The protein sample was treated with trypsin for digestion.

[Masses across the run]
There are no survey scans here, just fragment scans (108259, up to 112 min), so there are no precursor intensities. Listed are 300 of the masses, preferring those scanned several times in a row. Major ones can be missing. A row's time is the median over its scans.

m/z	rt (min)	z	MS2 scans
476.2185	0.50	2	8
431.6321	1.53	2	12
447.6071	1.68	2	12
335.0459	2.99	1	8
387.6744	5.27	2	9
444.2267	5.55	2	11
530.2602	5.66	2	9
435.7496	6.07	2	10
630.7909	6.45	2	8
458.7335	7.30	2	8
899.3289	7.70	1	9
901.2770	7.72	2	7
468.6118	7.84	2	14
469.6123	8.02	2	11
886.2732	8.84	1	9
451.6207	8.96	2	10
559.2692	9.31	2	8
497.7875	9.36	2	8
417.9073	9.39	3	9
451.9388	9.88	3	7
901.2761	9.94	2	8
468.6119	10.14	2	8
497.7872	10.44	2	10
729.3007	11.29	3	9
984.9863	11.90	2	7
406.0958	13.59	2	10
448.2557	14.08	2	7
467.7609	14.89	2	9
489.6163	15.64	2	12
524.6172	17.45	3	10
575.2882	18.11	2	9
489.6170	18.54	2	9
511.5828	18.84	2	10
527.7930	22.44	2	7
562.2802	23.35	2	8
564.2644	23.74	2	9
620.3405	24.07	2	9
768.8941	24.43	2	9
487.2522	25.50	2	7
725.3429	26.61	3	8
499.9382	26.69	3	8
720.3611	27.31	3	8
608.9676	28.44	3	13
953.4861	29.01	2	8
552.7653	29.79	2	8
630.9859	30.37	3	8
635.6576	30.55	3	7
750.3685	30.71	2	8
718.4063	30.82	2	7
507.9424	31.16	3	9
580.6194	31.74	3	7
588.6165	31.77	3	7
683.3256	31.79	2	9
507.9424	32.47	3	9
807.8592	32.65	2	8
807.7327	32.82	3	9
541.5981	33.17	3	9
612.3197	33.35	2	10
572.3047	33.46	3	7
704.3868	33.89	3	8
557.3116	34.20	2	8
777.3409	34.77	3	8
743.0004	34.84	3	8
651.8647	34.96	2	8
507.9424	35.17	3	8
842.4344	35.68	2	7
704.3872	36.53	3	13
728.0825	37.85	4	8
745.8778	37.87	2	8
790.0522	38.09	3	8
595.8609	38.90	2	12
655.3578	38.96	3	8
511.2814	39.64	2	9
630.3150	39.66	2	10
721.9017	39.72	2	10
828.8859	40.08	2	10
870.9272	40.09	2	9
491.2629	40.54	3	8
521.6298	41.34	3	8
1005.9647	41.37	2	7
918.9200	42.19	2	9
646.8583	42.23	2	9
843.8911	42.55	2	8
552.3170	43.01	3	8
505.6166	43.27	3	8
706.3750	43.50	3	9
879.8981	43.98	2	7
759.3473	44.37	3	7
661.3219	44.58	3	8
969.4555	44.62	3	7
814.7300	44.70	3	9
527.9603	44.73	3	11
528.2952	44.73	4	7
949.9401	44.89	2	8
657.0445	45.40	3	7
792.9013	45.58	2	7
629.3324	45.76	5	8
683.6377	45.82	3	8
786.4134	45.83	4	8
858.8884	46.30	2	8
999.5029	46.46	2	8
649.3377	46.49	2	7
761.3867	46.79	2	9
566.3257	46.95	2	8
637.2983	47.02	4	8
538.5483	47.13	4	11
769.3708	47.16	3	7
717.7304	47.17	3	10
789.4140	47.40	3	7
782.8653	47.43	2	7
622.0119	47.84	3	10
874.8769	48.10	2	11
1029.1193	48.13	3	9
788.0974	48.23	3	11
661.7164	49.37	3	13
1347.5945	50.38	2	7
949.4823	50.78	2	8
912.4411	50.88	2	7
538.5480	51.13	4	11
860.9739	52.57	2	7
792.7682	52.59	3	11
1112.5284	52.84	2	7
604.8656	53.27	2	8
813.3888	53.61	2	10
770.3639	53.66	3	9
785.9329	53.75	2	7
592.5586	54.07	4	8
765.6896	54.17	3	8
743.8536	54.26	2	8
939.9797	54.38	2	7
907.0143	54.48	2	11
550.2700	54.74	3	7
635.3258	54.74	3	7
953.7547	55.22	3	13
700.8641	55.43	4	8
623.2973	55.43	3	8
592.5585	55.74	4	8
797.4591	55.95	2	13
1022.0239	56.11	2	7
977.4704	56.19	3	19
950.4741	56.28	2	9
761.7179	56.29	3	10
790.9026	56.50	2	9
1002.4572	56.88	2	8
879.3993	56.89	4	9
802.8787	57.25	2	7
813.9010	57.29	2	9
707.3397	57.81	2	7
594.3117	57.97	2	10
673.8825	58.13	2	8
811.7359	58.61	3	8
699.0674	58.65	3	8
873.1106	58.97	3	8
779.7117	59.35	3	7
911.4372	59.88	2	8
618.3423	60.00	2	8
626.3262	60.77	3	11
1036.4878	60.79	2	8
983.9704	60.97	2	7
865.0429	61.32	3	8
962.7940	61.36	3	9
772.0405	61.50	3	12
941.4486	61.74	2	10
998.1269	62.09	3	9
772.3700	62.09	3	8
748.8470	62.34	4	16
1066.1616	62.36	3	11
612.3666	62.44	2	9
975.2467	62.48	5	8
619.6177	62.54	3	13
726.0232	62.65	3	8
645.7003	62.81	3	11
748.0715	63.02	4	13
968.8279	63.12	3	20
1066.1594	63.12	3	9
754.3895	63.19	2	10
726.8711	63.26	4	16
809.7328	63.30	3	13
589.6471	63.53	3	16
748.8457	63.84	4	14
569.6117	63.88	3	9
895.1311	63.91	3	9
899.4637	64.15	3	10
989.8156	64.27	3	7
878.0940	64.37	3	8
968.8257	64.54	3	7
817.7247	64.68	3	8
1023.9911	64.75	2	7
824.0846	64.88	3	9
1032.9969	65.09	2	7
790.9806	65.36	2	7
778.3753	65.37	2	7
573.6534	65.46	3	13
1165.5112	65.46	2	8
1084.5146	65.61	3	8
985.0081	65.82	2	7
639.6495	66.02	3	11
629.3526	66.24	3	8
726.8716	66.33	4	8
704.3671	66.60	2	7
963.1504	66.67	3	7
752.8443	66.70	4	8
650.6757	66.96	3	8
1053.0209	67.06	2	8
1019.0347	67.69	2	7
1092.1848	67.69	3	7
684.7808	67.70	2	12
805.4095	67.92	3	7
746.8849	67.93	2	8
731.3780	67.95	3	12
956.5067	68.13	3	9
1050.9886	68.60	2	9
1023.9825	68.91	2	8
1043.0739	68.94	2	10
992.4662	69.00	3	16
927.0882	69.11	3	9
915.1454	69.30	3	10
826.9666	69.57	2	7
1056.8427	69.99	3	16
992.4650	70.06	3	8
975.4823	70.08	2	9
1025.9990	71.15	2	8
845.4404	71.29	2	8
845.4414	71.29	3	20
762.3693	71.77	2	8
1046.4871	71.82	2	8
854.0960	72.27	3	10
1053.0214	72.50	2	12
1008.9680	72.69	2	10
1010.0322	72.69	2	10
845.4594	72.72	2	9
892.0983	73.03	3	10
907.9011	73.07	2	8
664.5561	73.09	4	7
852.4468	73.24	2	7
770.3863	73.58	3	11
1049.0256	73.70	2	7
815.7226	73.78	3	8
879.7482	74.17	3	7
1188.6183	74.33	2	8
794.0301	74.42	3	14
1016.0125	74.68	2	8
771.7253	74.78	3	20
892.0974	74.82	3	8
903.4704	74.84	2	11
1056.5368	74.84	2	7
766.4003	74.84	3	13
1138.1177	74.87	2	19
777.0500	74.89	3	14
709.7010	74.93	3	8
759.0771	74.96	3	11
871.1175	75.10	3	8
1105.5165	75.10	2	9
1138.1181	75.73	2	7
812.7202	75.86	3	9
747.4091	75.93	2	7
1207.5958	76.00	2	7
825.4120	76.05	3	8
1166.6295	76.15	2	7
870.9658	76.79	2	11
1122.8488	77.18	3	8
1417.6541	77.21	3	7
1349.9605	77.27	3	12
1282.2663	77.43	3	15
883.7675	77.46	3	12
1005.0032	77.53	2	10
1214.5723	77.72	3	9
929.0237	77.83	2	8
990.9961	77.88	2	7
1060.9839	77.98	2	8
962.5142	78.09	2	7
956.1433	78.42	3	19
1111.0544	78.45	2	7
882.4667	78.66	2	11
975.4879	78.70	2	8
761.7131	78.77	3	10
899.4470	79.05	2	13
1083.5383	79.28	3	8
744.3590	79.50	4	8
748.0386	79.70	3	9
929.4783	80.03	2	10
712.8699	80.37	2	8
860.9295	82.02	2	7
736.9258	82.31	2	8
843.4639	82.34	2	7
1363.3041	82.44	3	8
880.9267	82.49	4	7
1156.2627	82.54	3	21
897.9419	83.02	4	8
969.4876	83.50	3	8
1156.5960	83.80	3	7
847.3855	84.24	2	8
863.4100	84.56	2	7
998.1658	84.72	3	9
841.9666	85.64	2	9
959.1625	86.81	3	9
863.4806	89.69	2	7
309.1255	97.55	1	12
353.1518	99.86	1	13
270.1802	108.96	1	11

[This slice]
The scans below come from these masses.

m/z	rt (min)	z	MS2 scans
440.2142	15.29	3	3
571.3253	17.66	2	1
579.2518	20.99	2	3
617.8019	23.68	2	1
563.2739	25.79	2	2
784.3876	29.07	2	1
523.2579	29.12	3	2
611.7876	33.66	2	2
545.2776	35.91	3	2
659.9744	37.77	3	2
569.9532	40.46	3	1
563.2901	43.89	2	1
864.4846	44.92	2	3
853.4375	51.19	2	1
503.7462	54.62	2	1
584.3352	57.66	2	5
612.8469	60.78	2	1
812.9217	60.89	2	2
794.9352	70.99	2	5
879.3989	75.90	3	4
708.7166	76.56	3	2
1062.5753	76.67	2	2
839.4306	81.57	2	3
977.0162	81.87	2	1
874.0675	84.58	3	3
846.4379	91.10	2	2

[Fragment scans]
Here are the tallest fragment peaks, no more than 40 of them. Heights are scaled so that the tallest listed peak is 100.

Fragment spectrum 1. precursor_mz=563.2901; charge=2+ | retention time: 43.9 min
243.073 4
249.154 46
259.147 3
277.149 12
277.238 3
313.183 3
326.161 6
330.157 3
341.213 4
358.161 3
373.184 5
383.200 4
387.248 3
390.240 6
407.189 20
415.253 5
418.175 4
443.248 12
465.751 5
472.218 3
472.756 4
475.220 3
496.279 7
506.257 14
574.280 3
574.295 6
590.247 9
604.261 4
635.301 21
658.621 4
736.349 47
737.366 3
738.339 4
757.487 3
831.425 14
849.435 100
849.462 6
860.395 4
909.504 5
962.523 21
Potential peptides:
* YILTEVMEK	very strong, 99%
What each peak is: 849.435 (y7), 736.349 (y6), 249.154 (a2), 635.301 (y5), 962.523 (y8), 407.189 (y3), 831.425 (y7-H2O), 506.257 (y4), 277.149 (b2), 443.248 (internal-LTEV), 390.240 (b3), 472.756 (y8-H2O^2), 259.147 (b2-H2O)

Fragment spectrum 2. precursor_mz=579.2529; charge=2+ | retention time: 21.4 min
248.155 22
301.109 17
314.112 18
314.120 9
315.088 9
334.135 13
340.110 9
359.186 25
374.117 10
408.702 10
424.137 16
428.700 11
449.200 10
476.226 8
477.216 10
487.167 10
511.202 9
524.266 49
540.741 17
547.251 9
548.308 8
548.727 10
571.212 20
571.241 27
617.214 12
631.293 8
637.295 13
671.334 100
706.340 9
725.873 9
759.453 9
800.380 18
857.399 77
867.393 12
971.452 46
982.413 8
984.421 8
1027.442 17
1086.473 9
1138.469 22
Potential peptides:
* ADNGEFFETK	very strong, 99%
What each peak is: 671.334 (y5), 857.399 (y7), 524.266 (y4), 971.452 (y8), 359.186 (y3-H2O), 248.155 (y2), 800.380 (y6), 301.109 (b3), 617.214 (b6-NH3), 477.216 (y8-H2O^2), 487.167 (b5), 1086.473 (y9)

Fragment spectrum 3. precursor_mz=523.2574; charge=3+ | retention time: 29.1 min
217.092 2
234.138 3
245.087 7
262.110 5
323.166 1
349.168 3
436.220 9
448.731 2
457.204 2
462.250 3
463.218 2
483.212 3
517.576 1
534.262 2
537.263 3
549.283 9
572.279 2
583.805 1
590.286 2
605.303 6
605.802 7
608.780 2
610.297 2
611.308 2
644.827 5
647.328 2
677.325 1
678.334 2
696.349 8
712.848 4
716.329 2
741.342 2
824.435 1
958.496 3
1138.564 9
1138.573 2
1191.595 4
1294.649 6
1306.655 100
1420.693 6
Potential peptides:
* FNPAAENKFSLDSK	very strong, 99%
What each peak is: 1306.655 (y12), 436.220 (y12^3), 549.283 (y5), 696.349 (y6), 245.087 (b2-NH3), 605.802 (y11^2 isotope), 605.303 (y11^2), 1420.693 (y13), 644.827 (y12-H2O^2), 1191.595 (y11-H2O), 483.212 (internal-PAAEN), 462.250 (y4), 349.168 (y3), 234.138 (y2), 534.262 (y9^2), 611.308 (internal-PAAENK), 678.334 (y6-H2O), 610.297 (b11^2), 1138.573 (y10), 517.576 (parent-NH3^3), 824.435 (y7)

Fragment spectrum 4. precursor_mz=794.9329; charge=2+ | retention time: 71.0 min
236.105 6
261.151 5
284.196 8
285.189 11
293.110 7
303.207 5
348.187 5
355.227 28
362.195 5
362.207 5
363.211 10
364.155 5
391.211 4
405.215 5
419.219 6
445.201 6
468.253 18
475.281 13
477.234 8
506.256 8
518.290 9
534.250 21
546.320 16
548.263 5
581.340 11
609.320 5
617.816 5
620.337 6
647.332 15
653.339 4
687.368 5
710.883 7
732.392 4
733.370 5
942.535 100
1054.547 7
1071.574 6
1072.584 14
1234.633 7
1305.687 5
Potential peptides:
* AVIAYEPIWAIGTGK	very strong, 99%
What each peak is: 942.535 (y9), 355.227 (b4), 468.253 (internal-PIWA), 546.320 (y6), 647.332 (b6), 475.281 (y5), 581.340 (internal-PIWAI), 518.290 (b5), 284.196 (b3), 1054.547 (y10-NH3), 1234.633 (y11), 293.110 (internal-YE), 1071.574 (y10), 1305.687 (y12), 609.320 (y11-NH3^2), 348.187 (internal-IAY), 362.207 (y4), 617.816 (y11^2), 653.339 (y12^2), 732.392 (y7)

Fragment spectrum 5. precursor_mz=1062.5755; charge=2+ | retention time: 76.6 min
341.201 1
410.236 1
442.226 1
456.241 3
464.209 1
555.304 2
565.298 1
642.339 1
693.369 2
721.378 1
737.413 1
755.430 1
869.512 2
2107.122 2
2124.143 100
Potential peptides:
* NLIDVSLLSPEHLQYLNR	strong, 90%
What each peak is: 456.241 (b4), 555.304 (b5), 693.369 (y5), 737.413 (b7-H2O), 565.298 (y4), 755.430 (b7), 642.339 (b6)

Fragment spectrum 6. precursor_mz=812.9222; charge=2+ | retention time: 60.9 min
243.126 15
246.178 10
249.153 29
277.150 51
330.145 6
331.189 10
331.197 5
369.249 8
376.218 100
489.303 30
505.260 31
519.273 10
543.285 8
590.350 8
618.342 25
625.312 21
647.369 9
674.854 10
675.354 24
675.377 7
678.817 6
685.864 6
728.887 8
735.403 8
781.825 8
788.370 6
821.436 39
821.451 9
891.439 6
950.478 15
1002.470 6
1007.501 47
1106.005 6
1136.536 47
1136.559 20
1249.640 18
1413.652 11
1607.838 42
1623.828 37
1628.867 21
Potential peptides:
* LYVIEGESPYDIVK	very strong, 99%
What each peak is: 376.218 (b3), 277.150 (b2), 1007.501 (y9), 1136.536 (y10), 821.436 (y7), 505.260 (internal-YVIE), 489.303 (b4), 249.153 (a2), 618.342 (b5), 625.312 (y11^2), 1249.640 (y11), 950.478 (y8), 246.178 (y2), 674.854 (y12^2), 647.369 (a6), 590.350 (a5), 675.377 (b6), 891.439 (b8)

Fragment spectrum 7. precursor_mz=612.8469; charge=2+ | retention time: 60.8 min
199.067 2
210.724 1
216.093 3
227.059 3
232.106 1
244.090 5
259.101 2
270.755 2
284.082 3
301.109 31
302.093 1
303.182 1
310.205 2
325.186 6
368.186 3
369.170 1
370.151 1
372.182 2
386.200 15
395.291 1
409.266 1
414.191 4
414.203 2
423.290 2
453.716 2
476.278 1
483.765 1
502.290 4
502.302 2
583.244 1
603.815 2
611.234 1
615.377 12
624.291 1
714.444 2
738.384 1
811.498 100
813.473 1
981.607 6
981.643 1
Potential peptides:
* [Carbamidomethyl]-DAGIPVIIVDR	moderate, 65%
What each peak is: 811.498 (y7), 301.109 (b3), 386.200 (a4), 615.377 (y5), 981.607 (y9), 244.090 (b2), 216.093 (a2), 414.203 (b4), 714.444 (y6), 502.302 (y4), 372.182 (y3-NH3), 423.290 (internal-IPVI)

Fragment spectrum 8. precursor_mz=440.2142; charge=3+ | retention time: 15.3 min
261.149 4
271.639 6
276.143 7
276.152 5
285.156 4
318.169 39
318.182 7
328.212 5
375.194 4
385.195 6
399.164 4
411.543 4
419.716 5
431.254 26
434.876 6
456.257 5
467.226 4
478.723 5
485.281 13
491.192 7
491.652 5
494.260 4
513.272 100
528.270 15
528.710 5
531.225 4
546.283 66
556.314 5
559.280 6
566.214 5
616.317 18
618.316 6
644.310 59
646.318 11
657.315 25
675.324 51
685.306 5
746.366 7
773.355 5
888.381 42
Potential peptides:
* GRIEGMEDIGGGK	very strong, 99%
What each peak is: 513.272 (b5), 546.283 (y6), 644.310 (b6), 675.324 (y7), 888.381 (b8), 318.169 (y4), 431.254 (y5), 657.315 (y7-H2O), 616.317 (a6), 528.270 (y6-H2O), 485.281 (a5), 456.257 (b4), 773.355 (b7), 261.149 (y3)

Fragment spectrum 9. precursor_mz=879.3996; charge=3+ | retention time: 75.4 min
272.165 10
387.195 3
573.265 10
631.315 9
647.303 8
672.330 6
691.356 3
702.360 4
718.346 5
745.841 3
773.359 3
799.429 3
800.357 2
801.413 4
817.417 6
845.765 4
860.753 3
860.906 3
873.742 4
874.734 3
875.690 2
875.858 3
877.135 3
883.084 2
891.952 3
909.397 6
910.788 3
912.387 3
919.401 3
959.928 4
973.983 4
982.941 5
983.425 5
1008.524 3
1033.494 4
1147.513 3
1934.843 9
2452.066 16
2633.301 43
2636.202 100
Potential peptides:
* IAC[Carbamidomethyl]DLVDEGMRTEEEAVAM[Oxidation]IDPR	strong, 85%
* IAC[Carbamidomethyl]DLVDEGM[Oxidation]RTEEEAVAMIDPR	very weak, 5%
What each peak is for the first candidate: 2452.066 (y21), 272.165 (y2), 573.265 (b5), 647.303 (y5), 672.330 (b6), 817.417 (y7), 718.346 (y6), 982.941 (y17^2), 873.742 (parent-NH3^3), 959.928 (b17^2), 860.906 (y15^2), 799.429 (y7-H2O), 387.195 (y3), 745.841 (b13^2)

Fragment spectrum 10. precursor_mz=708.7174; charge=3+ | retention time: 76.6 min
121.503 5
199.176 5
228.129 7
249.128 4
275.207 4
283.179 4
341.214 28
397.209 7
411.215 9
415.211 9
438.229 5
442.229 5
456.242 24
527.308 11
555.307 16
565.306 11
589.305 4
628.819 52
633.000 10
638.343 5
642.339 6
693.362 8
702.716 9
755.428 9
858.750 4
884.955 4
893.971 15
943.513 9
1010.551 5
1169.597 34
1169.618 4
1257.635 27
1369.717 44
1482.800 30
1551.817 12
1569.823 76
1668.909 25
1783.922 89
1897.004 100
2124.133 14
The same neutral mass as scan 5, in a different charge state and at about the same time. The peaks in common include scan 5's b4, b5, b6, b7, y4 and y5.
Potential peptides:
* NLIDVSLLSPEHLQYLNR	very strong, 99%
What each peak is: 1897.004 (y16), 1783.922 (y15), 1569.823 (y13), 628.819 (y10^2), 1369.717 (y11), 1169.597 (y9), 1482.800 (y12), 341.214 (b3), 1668.909 (y14), 456.242 (b4), 555.307 (b5), 2124.133 (parent), 1551.817 (y13-H2O), 565.306 (y4), 702.716 (parent-H2O^3), 943.513 (y7), 755.428 (b7), 693.362 (y5), 228.129 (b2), 642.339 (b6), 438.229 (b4-H2O)

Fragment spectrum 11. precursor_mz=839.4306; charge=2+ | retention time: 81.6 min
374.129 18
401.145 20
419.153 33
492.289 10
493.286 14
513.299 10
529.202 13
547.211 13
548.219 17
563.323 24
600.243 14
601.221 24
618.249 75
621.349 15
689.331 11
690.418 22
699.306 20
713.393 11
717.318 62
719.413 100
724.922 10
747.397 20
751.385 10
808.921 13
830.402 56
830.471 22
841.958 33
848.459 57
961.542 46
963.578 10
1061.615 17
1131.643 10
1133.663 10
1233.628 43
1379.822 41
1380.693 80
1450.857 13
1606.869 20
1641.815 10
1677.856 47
Potential peptides:
* ADMTQAVLEGVAFGLR	very strong, 99%
What each peak is: 719.413 (y7), 618.249 (b6), 717.318 (b7), 848.459 (y8), 830.402 (b8), 1677.856 (parent), 961.542 (y9), 419.153 (b4), 563.323 (y5), 601.221 (b6-NH3), 699.306 (b7-H2O), 401.145 (b4-H2O), 621.349 (y12-H2O^2), 600.243 (b6-H2O), 529.202 (b5-H2O), 547.211 (b5), 1131.643 (y11), 492.289 (y4)

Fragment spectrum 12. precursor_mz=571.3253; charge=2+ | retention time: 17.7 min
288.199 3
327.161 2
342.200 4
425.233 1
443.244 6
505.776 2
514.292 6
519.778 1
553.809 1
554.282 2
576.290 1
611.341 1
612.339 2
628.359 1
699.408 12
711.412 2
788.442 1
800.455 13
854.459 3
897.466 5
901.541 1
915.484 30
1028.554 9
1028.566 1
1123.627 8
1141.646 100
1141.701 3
Potential peptides:
* LLDTKGPEIR	very strong, 99%
What each peak is: 1141.646 (parent), 915.484 (y8), 800.455 (y7), 699.408 (y6), 443.244 (b4), 514.292 (y4), 897.466 (y8-H2O), 342.200 (b3), 288.199 (y2), 854.459 (b8), 554.282 (y5-NH3), 505.776 (y9-H2O^2), 628.359 (b6), 1028.566 (y9), 425.233 (b4-H2O), 611.341 (b6-NH3)

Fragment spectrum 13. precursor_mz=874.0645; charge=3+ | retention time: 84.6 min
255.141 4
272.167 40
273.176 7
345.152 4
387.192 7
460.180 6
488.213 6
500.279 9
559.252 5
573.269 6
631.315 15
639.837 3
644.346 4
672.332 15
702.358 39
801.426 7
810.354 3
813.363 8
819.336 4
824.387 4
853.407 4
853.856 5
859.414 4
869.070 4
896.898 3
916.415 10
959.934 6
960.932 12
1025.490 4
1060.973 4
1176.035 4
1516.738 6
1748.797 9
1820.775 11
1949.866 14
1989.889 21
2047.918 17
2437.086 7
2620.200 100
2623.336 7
Against scan 9, this peptide measures about 16.01 Da lighter. Shared peaks include that scan's b5, b6, b17^2, y2 and y3. Moved by the same mass: scan 9's y7 to 801.426.
Potential peptides:
* IAC[Carbamidomethyl]DLVDEGMRTEEEAVAMIDPR	very strong, 99%
What each peak is: 2620.200 (parent), 272.167 (y2), 702.358 (y6), 1989.889 (b18), 2047.918 (y18), 631.315 (y5), 672.332 (b6), 916.415 (b8), 500.279 (y4), 801.426 (y7), 387.192 (y3), 460.180 (b4), 488.213 (internal-C[Carbamidomethyl]DLV), 573.269 (b5), 959.934 (b17^2), 1516.738 (y13), 1060.973 (b19^2), 255.141 (y2-NH3), 345.152 (b3), 824.387 (y14^2), 810.354 (b14^2)

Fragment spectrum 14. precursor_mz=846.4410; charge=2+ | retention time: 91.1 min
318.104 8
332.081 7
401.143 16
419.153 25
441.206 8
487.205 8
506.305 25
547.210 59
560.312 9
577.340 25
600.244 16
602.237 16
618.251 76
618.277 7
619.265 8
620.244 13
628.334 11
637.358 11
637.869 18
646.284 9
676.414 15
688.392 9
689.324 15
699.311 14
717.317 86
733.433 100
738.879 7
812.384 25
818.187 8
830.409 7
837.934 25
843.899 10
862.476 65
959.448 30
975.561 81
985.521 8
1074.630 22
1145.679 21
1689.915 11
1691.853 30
Against scan 11, this peptide measures about 14.02 Da heavier. The peaks in common include that scan's b4, b5, b6, b7 and b8. Moved by the same mass: scan 11's y4 to 506.305, y5 to 577.340, y7 to 733.433, y8 to 862.476, y9 to 975.561.
Potential peptides:
* ADMTQAVLEGVAFGLR[Methyl]	strong, 85%
What each peak is: 733.433 (y7), 717.317 (b7), 975.561 (y9), 618.251 (b6), 862.476 (y8), 547.210 (b5), 959.448 (b9), 419.153 (b4), 577.340 (y5), 837.934 (parent-NH3^2), 506.305 (y4), 812.384 (b8-H2O), 1074.630 (y10), 1145.679 (y11), 401.143 (b4-H2O), 600.244 (b6-H2O), 676.414 (y6), 689.324 (a7), 699.311 (b7-H2O), 637.358 (y12^2), 560.312 (y5-NH3), 830.409 (b8)

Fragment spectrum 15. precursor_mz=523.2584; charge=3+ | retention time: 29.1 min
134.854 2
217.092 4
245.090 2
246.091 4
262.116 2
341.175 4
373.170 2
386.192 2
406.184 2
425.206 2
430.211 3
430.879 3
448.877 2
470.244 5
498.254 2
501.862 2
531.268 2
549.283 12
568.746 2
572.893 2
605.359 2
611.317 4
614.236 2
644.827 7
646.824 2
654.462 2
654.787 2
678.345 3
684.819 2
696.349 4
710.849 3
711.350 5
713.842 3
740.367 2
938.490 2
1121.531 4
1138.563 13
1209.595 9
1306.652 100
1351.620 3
The same precursor as scan 3 and at about the same time. The peaks in common include that scan's y5, y6, y10 and y12.
Potential peptides:
* FNPAAENKFSLDSK	very strong, 99%
What each peak is: 1306.652 (y12), 1138.563 (y10), 549.283 (y5), 1209.595 (y11), 644.827 (y12-H2O^2), 711.350 (y13^2 isotope), 696.349 (y6), 1121.531 (y10-NH3), 678.345 (y6-H2O), 710.849 (y13^2), 430.211 (b4), 245.090 (b2-NH3), 938.490 (y8), 531.268 (y5-H2O), 262.116 (b2)

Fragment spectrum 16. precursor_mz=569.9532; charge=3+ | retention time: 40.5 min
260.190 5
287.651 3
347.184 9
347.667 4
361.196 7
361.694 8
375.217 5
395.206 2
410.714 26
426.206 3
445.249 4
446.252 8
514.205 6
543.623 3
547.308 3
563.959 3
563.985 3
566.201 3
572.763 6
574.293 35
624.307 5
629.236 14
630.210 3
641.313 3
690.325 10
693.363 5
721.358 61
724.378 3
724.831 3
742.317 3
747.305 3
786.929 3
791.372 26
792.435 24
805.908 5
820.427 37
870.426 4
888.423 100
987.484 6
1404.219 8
Potential peptides:
* PPLHEFVPTDEADIK	very strong, 99%
What each peak is: 888.423 (y8), 721.358 (b6), 820.427 (b7), 574.293 (b5), 791.372 (y7), 410.714 (b7^2), 792.435 (a7), 629.236 (internal-PTDEAD), 690.325 (y6), 446.252 (y4), 987.484 (y9), 260.190 (y2), 805.908 (y14^2), 693.363 (a6), 375.217 (y3), 624.307 (internal-PLHEF), 870.426 (y8-H2O), 445.249 (b4), 563.959 (parent-H2O^3), 287.651 (b5^2), 724.831 (b13^2)

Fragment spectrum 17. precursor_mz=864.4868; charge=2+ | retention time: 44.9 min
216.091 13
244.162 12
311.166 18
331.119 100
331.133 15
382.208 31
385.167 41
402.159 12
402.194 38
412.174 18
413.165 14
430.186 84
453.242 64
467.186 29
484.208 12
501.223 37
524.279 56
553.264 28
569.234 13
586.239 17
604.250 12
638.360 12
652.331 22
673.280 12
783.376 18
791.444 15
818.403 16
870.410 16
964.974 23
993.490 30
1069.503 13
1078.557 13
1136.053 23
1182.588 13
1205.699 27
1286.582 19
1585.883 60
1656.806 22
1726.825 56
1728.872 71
Potential peptides:
* AAPAAAAPVAPTADPVIPK	weak, 40%
What each peak is: 453.242 (b6), 1585.883 (y17), 524.279 (b7), 385.167 (internal-PTAD), 382.208 (b5), 311.166 (b4), 791.444 (b10), 638.360 (y13^2), 244.162 (y2)

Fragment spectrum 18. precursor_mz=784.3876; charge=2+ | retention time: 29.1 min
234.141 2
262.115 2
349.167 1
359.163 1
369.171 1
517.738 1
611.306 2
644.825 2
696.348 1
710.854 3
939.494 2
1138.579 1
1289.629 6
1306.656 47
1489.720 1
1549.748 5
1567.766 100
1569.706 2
The same neutral mass as scan 15, in a different charge state and at about the same time. The peaks in common include scan 15's b2, y6, y10, y12 and y13^2.
Potential peptides:
* FNPAAENKFSLDSK	strong, 90%
What each peak is: 1567.766 (parent), 1306.656 (y12), 1289.629 (y12-NH3), 710.854 (y13^2), 234.141 (y2), 262.115 (b2), 644.825 (y12-H2O^2), 611.306 (internal-PAAENK), 349.167 (y3), 1138.579 (y10), 369.171 (internal-PAAE), 359.163 (b3), 696.348 (y6)

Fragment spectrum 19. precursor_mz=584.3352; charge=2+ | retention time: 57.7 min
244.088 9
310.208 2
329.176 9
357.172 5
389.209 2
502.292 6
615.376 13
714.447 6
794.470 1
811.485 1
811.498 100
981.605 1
Potential peptides:
* DAGIPVIIVDR	very strong, 99%
What each peak is: 811.498 (y7), 615.376 (y5), 244.088 (b3), 329.176 (a4), 714.447 (y6), 502.292 (y4), 357.172 (b4), 389.209 (y3), 310.208 (internal-IPV), 794.470 (y7-NH3), 981.605 (y9)

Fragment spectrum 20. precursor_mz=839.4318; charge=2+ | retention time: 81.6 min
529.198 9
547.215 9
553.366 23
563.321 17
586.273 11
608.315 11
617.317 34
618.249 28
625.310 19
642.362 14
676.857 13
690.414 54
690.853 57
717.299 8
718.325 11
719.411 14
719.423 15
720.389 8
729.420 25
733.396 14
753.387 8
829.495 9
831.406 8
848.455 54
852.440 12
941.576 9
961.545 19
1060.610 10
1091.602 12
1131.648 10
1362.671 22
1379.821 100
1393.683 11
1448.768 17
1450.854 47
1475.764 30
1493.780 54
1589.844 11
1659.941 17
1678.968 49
The same precursor as scan 11 and at about the same time. Shared peaks include scan 11's b5, b6, y5, y7, y8, y9 and y11.
Potential peptides:
* ADMTQAVLEGVAFGLR	strong, 90%
What each peak is: 848.455 (y8), 618.249 (b6), 961.545 (y9), 563.321 (y5), 719.423 (y7), 1060.610 (y10), 1131.648 (y11), 547.215 (b5), 529.198 (b5-H2O)

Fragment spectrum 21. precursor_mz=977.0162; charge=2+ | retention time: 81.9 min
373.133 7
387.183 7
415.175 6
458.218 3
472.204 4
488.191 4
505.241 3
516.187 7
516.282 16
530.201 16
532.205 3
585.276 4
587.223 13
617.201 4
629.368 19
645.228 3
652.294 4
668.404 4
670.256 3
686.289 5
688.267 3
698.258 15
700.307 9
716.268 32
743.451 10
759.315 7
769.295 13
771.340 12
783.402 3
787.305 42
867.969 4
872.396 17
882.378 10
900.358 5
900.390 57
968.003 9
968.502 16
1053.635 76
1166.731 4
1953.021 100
Potential peptides:
* AEDVDGEALPTLILNNIR	strong, 90%
What each peak is: 1953.021 (parent), 1053.635 (y9), 900.390 (b9), 787.305 (b8), 716.268 (b7), 629.368 (y5), 872.396 (a9), 516.282 (y4), 968.502 (parent-NH3^2), 530.201 (b5), 698.258 (b7-H2O), 769.295 (b8-H2O), 587.223 (b6), 882.378 (b9-H2O), 968.003 (parent-H2O^2), 387.183 (a4), 759.315 (a8), 373.133 (internal-DGEA), 415.175 (b4), 1166.731 (y10), 867.969 (y16-H2O^2)

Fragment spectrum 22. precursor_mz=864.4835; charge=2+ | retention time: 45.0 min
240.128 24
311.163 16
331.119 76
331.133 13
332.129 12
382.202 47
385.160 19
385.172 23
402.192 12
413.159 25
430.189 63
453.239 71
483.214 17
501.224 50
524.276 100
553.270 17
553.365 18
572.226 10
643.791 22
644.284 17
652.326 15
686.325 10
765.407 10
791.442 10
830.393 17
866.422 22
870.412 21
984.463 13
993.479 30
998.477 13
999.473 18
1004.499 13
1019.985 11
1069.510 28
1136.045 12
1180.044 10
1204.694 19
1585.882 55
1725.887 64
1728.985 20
Potential peptides:
* AAPAAAAPVAPTADPVIPK	moderate, 70%
What each peak is: 524.276 (b7), 453.239 (b6), 1585.882 (y17), 382.202 (b5), 240.128 (b3), 1204.694 (y12), 553.365 (y5), 311.163 (b4), 791.442 (b10)

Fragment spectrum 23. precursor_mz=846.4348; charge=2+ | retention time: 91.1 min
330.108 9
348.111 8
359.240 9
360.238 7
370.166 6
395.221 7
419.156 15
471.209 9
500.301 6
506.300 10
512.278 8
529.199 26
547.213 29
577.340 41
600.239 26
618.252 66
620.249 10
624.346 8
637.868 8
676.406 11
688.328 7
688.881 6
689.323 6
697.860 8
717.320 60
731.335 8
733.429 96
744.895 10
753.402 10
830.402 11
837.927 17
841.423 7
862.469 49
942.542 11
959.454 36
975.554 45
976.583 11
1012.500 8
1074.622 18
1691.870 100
Same precursor as scan 14 and at about the same time. Recurring here: scan 14's b8, y4, y5, y6, y7, y8, y9 and y10.
Potential peptides:
* ADMTQAVLEGVAFGLR[Methyl]	strong, 85%
What each peak is: 1691.870 (parent), 733.429 (y7), 618.252 (b6), 717.320 (b7), 862.469 (y8), 975.554 (y9), 577.340 (y5), 547.213 (b5), 600.239 (b6-H2O), 529.199 (b5-H2O), 1074.622 (y10), 837.927 (parent-NH3^2), 419.156 (b4), 676.406 (y6), 830.402 (b8), 506.300 (y4), 753.402 (y14^2), 744.895 (y14-NH3^2), 359.240 (y3), 689.323 (a7)

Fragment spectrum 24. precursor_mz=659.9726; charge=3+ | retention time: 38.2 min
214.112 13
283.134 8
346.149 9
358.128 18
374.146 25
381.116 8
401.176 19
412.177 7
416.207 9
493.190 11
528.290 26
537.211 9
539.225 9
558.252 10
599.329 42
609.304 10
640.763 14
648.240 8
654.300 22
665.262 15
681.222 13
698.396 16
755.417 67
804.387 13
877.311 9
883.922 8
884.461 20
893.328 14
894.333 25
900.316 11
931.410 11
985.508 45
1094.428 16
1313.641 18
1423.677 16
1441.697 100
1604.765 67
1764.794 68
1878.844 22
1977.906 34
Potential peptides:
* VNC[Carbamidomethyl]YGANDVTEGVAIMHK	very strong, 99%
What each peak is: 1441.697 (y14), 1764.794 (y16), 755.417 (y7), 1604.765 (y15), 985.508 (y9), 599.329 (y5), 1977.906 (parent), 528.290 (y4), 374.146 (b3), 894.333 (b8), 654.300 (parent-NH3^3), 1878.844 (y17), 884.461 (y8), 1313.641 (y12), 1423.677 (y14-H2O), 698.396 (y6), 665.262 (b6), 931.410 (y17-NH3^2), 877.311 (b8-NH3), 346.149 (a3), 537.211 (b4), 648.240 (b6-NH3)

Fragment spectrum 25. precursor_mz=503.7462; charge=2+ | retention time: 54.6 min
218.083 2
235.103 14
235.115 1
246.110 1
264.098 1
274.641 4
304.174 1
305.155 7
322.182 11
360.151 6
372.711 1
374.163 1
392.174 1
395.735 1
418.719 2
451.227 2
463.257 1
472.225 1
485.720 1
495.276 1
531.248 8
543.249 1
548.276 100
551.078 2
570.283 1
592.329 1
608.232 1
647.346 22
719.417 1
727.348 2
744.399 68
Potential peptides:
* DFPVPEFR	very strong, 99%
What each peak is: 548.276 (y4), 744.399 (y6), 647.346 (y5), 235.103 (a2), 322.182 (y2), 531.248 (y4-NH3), 305.155 (y2-NH3), 360.151 (b3), 274.641 (y4^2), 451.227 (y3), 372.711 (y6^2), 304.174 (y2-H2O), 570.283 (internal-PVPEF)

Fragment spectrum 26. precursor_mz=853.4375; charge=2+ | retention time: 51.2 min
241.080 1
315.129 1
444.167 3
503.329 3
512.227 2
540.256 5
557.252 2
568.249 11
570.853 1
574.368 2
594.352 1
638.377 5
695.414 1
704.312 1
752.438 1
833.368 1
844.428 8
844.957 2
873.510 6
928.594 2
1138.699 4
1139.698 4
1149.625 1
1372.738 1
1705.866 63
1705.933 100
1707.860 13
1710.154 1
Potential peptides:
* EGEQIFEGELASLKR	strong, 90%
What each peak is: 1705.866 (parent), 844.428 (parent-H2O^2), 873.510 (y8), 444.167 (b4), 503.329 (y4), 557.252 (b5), 574.368 (y5), 1149.625 (y10), 1372.738 (y12-H2O), 704.312 (b6), 833.368 (b7)

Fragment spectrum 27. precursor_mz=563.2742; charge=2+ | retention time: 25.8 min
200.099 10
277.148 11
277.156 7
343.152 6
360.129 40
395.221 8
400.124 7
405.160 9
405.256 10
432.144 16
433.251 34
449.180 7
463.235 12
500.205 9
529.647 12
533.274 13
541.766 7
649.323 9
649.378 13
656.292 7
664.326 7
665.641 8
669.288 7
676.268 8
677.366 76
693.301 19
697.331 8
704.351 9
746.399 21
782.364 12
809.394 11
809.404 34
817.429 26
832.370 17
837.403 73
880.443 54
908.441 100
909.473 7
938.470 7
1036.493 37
Potential peptides:
* LYRPFC[Carbamidomethyl]AQA	very strong, 99%
What each peak is: 908.441 (b7), 677.366 (b5), 837.403 (b6), 880.443 (a7), 360.129 (internal-C[Carbamidomethyl]AQ), 1036.493 (b8), 433.251 (b3), 809.404 (a6), 693.301 (y6), 832.370 (y7-NH3), 649.378 (a5), 405.256 (a3), 405.160 (internal-PFC[Carbamidomethyl]), 676.268 (y6-NH3), 277.156 (b2), 449.180 (y4)

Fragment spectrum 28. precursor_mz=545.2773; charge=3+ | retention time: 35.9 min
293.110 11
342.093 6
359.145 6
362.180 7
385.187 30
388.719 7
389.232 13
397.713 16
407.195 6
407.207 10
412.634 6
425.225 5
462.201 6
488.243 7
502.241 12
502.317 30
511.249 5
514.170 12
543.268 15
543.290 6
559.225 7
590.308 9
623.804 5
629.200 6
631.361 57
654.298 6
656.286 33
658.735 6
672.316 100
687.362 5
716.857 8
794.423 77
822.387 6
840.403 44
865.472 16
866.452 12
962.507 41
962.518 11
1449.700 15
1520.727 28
Potential peptides:
* LAKDDEPAYEILEK	very strong, 99%
What each peak is: 672.316 (b6), 794.423 (y6), 631.361 (y5), 840.403 (b8), 385.187 (b7^2), 502.317 (y4), 1520.727 (y13), 397.713 (y6^2), 865.472 (y7), 1449.700 (y12), 543.268 (b5), 389.232 (y3), 502.241 (b9^2), 293.110 (internal-YE), 962.518 (y8), 716.857 (y12-NH3^2), 388.719 (y6-H2O^2), 654.298 (b6-H2O), 822.387 (b8-H2O), 687.362 (internal-PAYEIL)

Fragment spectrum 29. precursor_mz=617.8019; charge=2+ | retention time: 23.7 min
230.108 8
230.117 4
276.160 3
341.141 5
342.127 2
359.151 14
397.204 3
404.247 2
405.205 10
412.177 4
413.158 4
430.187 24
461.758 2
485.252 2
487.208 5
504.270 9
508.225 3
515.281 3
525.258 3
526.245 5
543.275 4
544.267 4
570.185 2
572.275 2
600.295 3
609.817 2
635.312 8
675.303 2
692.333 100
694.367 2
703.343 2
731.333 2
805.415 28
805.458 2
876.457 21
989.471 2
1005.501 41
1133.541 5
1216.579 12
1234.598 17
Potential peptides:
* TQEALGMVETR	very strong, 99%
What each peak is: 692.333 (y6), 1005.501 (y9), 805.415 (y7), 430.187 (b4), 876.457 (y8), 1234.598 (parent), 359.151 (b3), 405.205 (y3), 504.270 (y4), 635.312 (y5), 1133.541 (y10), 526.245 (b5-NH3), 341.141 (b3-H2O), 543.275 (b5), 413.158 (b4-NH3), 230.117 (b2), 412.177 (b4-H2O), 600.295 (b6), 515.281 (a5), 525.258 (b5-H2O), 276.160 (y2), 342.127 (b3-NH3), 731.333 (b7), 675.303 (y6-NH3)

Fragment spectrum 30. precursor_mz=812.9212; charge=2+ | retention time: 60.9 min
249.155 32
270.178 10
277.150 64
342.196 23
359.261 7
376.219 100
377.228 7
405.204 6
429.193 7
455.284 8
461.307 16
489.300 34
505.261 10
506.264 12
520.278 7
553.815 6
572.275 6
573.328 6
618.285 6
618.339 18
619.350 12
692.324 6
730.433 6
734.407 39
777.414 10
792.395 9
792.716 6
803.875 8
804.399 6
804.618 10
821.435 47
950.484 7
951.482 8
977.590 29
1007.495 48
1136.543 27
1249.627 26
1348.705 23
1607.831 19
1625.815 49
Same precursor as scan 6 and at about the same time. Shared peaks include that scan's b3, b4, b5, y7, y8, y9, y10 and y11.
Potential peptides:
* LYVIEGESPYDIVK	very strong, 99%
What each peak is: 376.219 (b3), 277.150 (b2), 1007.495 (y9), 821.435 (y7), 734.407 (y6), 489.300 (b4), 249.155 (a2), 1136.543 (y10), 1249.627 (y11), 1348.705 (y12), 618.339 (b5), 461.307 (a4), 619.350 (y5-H2O), 505.261 (internal-YVIE), 359.261 (y3), 429.193 (internal-IEGE), 950.484 (y8), 804.399 (b7)

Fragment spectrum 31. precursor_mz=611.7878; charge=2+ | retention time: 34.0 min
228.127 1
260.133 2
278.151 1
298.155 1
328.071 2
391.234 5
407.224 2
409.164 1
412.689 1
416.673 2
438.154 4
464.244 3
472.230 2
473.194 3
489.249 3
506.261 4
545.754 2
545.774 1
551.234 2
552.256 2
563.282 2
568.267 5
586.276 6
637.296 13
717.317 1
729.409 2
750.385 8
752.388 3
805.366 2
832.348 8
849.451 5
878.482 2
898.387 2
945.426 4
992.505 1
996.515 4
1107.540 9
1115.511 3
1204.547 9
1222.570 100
Potential peptides:
* DNDKIMDIMK	very strong, 99%
What each peak is: 1222.570 (parent), 637.296 (y5), 1107.540 (y9), 750.385 (y6), 832.348 (b7), 586.276 (b5), 568.267 (b5-H2O), 391.234 (y3), 506.261 (y4), 945.426 (b8), 473.194 (b4), 416.673 (b7^2), 545.754 (y9-NH3^2), 878.482 (y7), 328.071 (b3-NH3), 717.317 (b6), 278.151 (y2)

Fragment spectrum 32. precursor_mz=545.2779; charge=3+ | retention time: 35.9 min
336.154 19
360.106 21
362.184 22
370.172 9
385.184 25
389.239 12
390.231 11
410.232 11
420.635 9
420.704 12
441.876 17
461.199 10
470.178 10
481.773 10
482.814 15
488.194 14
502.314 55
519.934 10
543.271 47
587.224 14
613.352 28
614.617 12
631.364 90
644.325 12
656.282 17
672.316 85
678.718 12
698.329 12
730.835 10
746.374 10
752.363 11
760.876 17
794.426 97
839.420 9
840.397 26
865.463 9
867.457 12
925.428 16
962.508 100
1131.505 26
The same precursor as scan 28 and at about the same time. The peaks in common include that scan's b7^2, b8, y3, y4, y5, y6, y7 and y8.
Potential peptides:
* LAKDDEPAYEILEK	very strong, 99%
What each peak is: 962.508 (y8), 794.426 (y6), 631.364 (y5), 672.316 (b6), 502.314 (y4), 543.271 (b5), 613.352 (y5-H2O), 840.397 (b8), 385.184 (b7^2), 760.876 (y13^2), 488.194 (internal-KDDE), 644.325 (a6), 389.239 (y3), 420.704 (b8^2), 410.232 (b4-H2O), 752.363 (y13-NH3^2), 461.199 (internal-EPAY), 481.773 (y8^2), 865.463 (y7)

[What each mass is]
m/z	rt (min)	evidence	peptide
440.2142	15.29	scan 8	GRIEGMEDIGGGK
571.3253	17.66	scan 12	LLDTKGPEIR
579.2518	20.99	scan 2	ADNGEFFETK
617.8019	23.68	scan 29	TQEALGMVETR
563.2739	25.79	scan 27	LYRPFC[Carbamidomethyl]AQA
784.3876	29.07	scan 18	FNPAAENKFSLDSK
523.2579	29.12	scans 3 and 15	FNPAAENKFSLDSK
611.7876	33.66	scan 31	DNDKIMDIMK
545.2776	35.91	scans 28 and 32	LAKDDEPAYEILEK
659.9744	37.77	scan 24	VNC[Carbamidomethyl]YGANDVTEGVAIMHK
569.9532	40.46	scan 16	PPLHEFVPTDEADIK
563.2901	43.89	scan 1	YILTEVMEK
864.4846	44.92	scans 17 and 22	AAPAAAAPVAPTADPVIPK (uncertain)
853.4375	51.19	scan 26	EGEQIFEGELASLKR
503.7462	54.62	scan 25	DFPVPEFR
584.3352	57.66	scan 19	DAGIPVIIVDR
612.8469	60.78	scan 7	[Carbamidomethyl]-DAGIPVIIVDR (uncertain)
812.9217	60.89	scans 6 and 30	LYVIEGESPYDIVK
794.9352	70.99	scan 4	AVIAYEPIWAIGTGK
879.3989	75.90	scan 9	IAC[Carbamidomethyl]DLVDEGMRTEEEAVAM[Oxidation]IDPR (site uncertain)
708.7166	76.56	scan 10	NLIDVSLLSPEHLQYLNR
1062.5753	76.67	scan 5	NLIDVSLLSPEHLQYLNR
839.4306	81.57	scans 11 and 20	ADMTQAVLEGVAFGLR
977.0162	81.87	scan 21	AEDVDGEALPTLILNNIR
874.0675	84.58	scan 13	IAC[Carbamidomethyl]DLVDEGMRTEEEAVAMIDPR
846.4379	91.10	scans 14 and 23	ADMTQAVLEGVAFGLR[Methyl]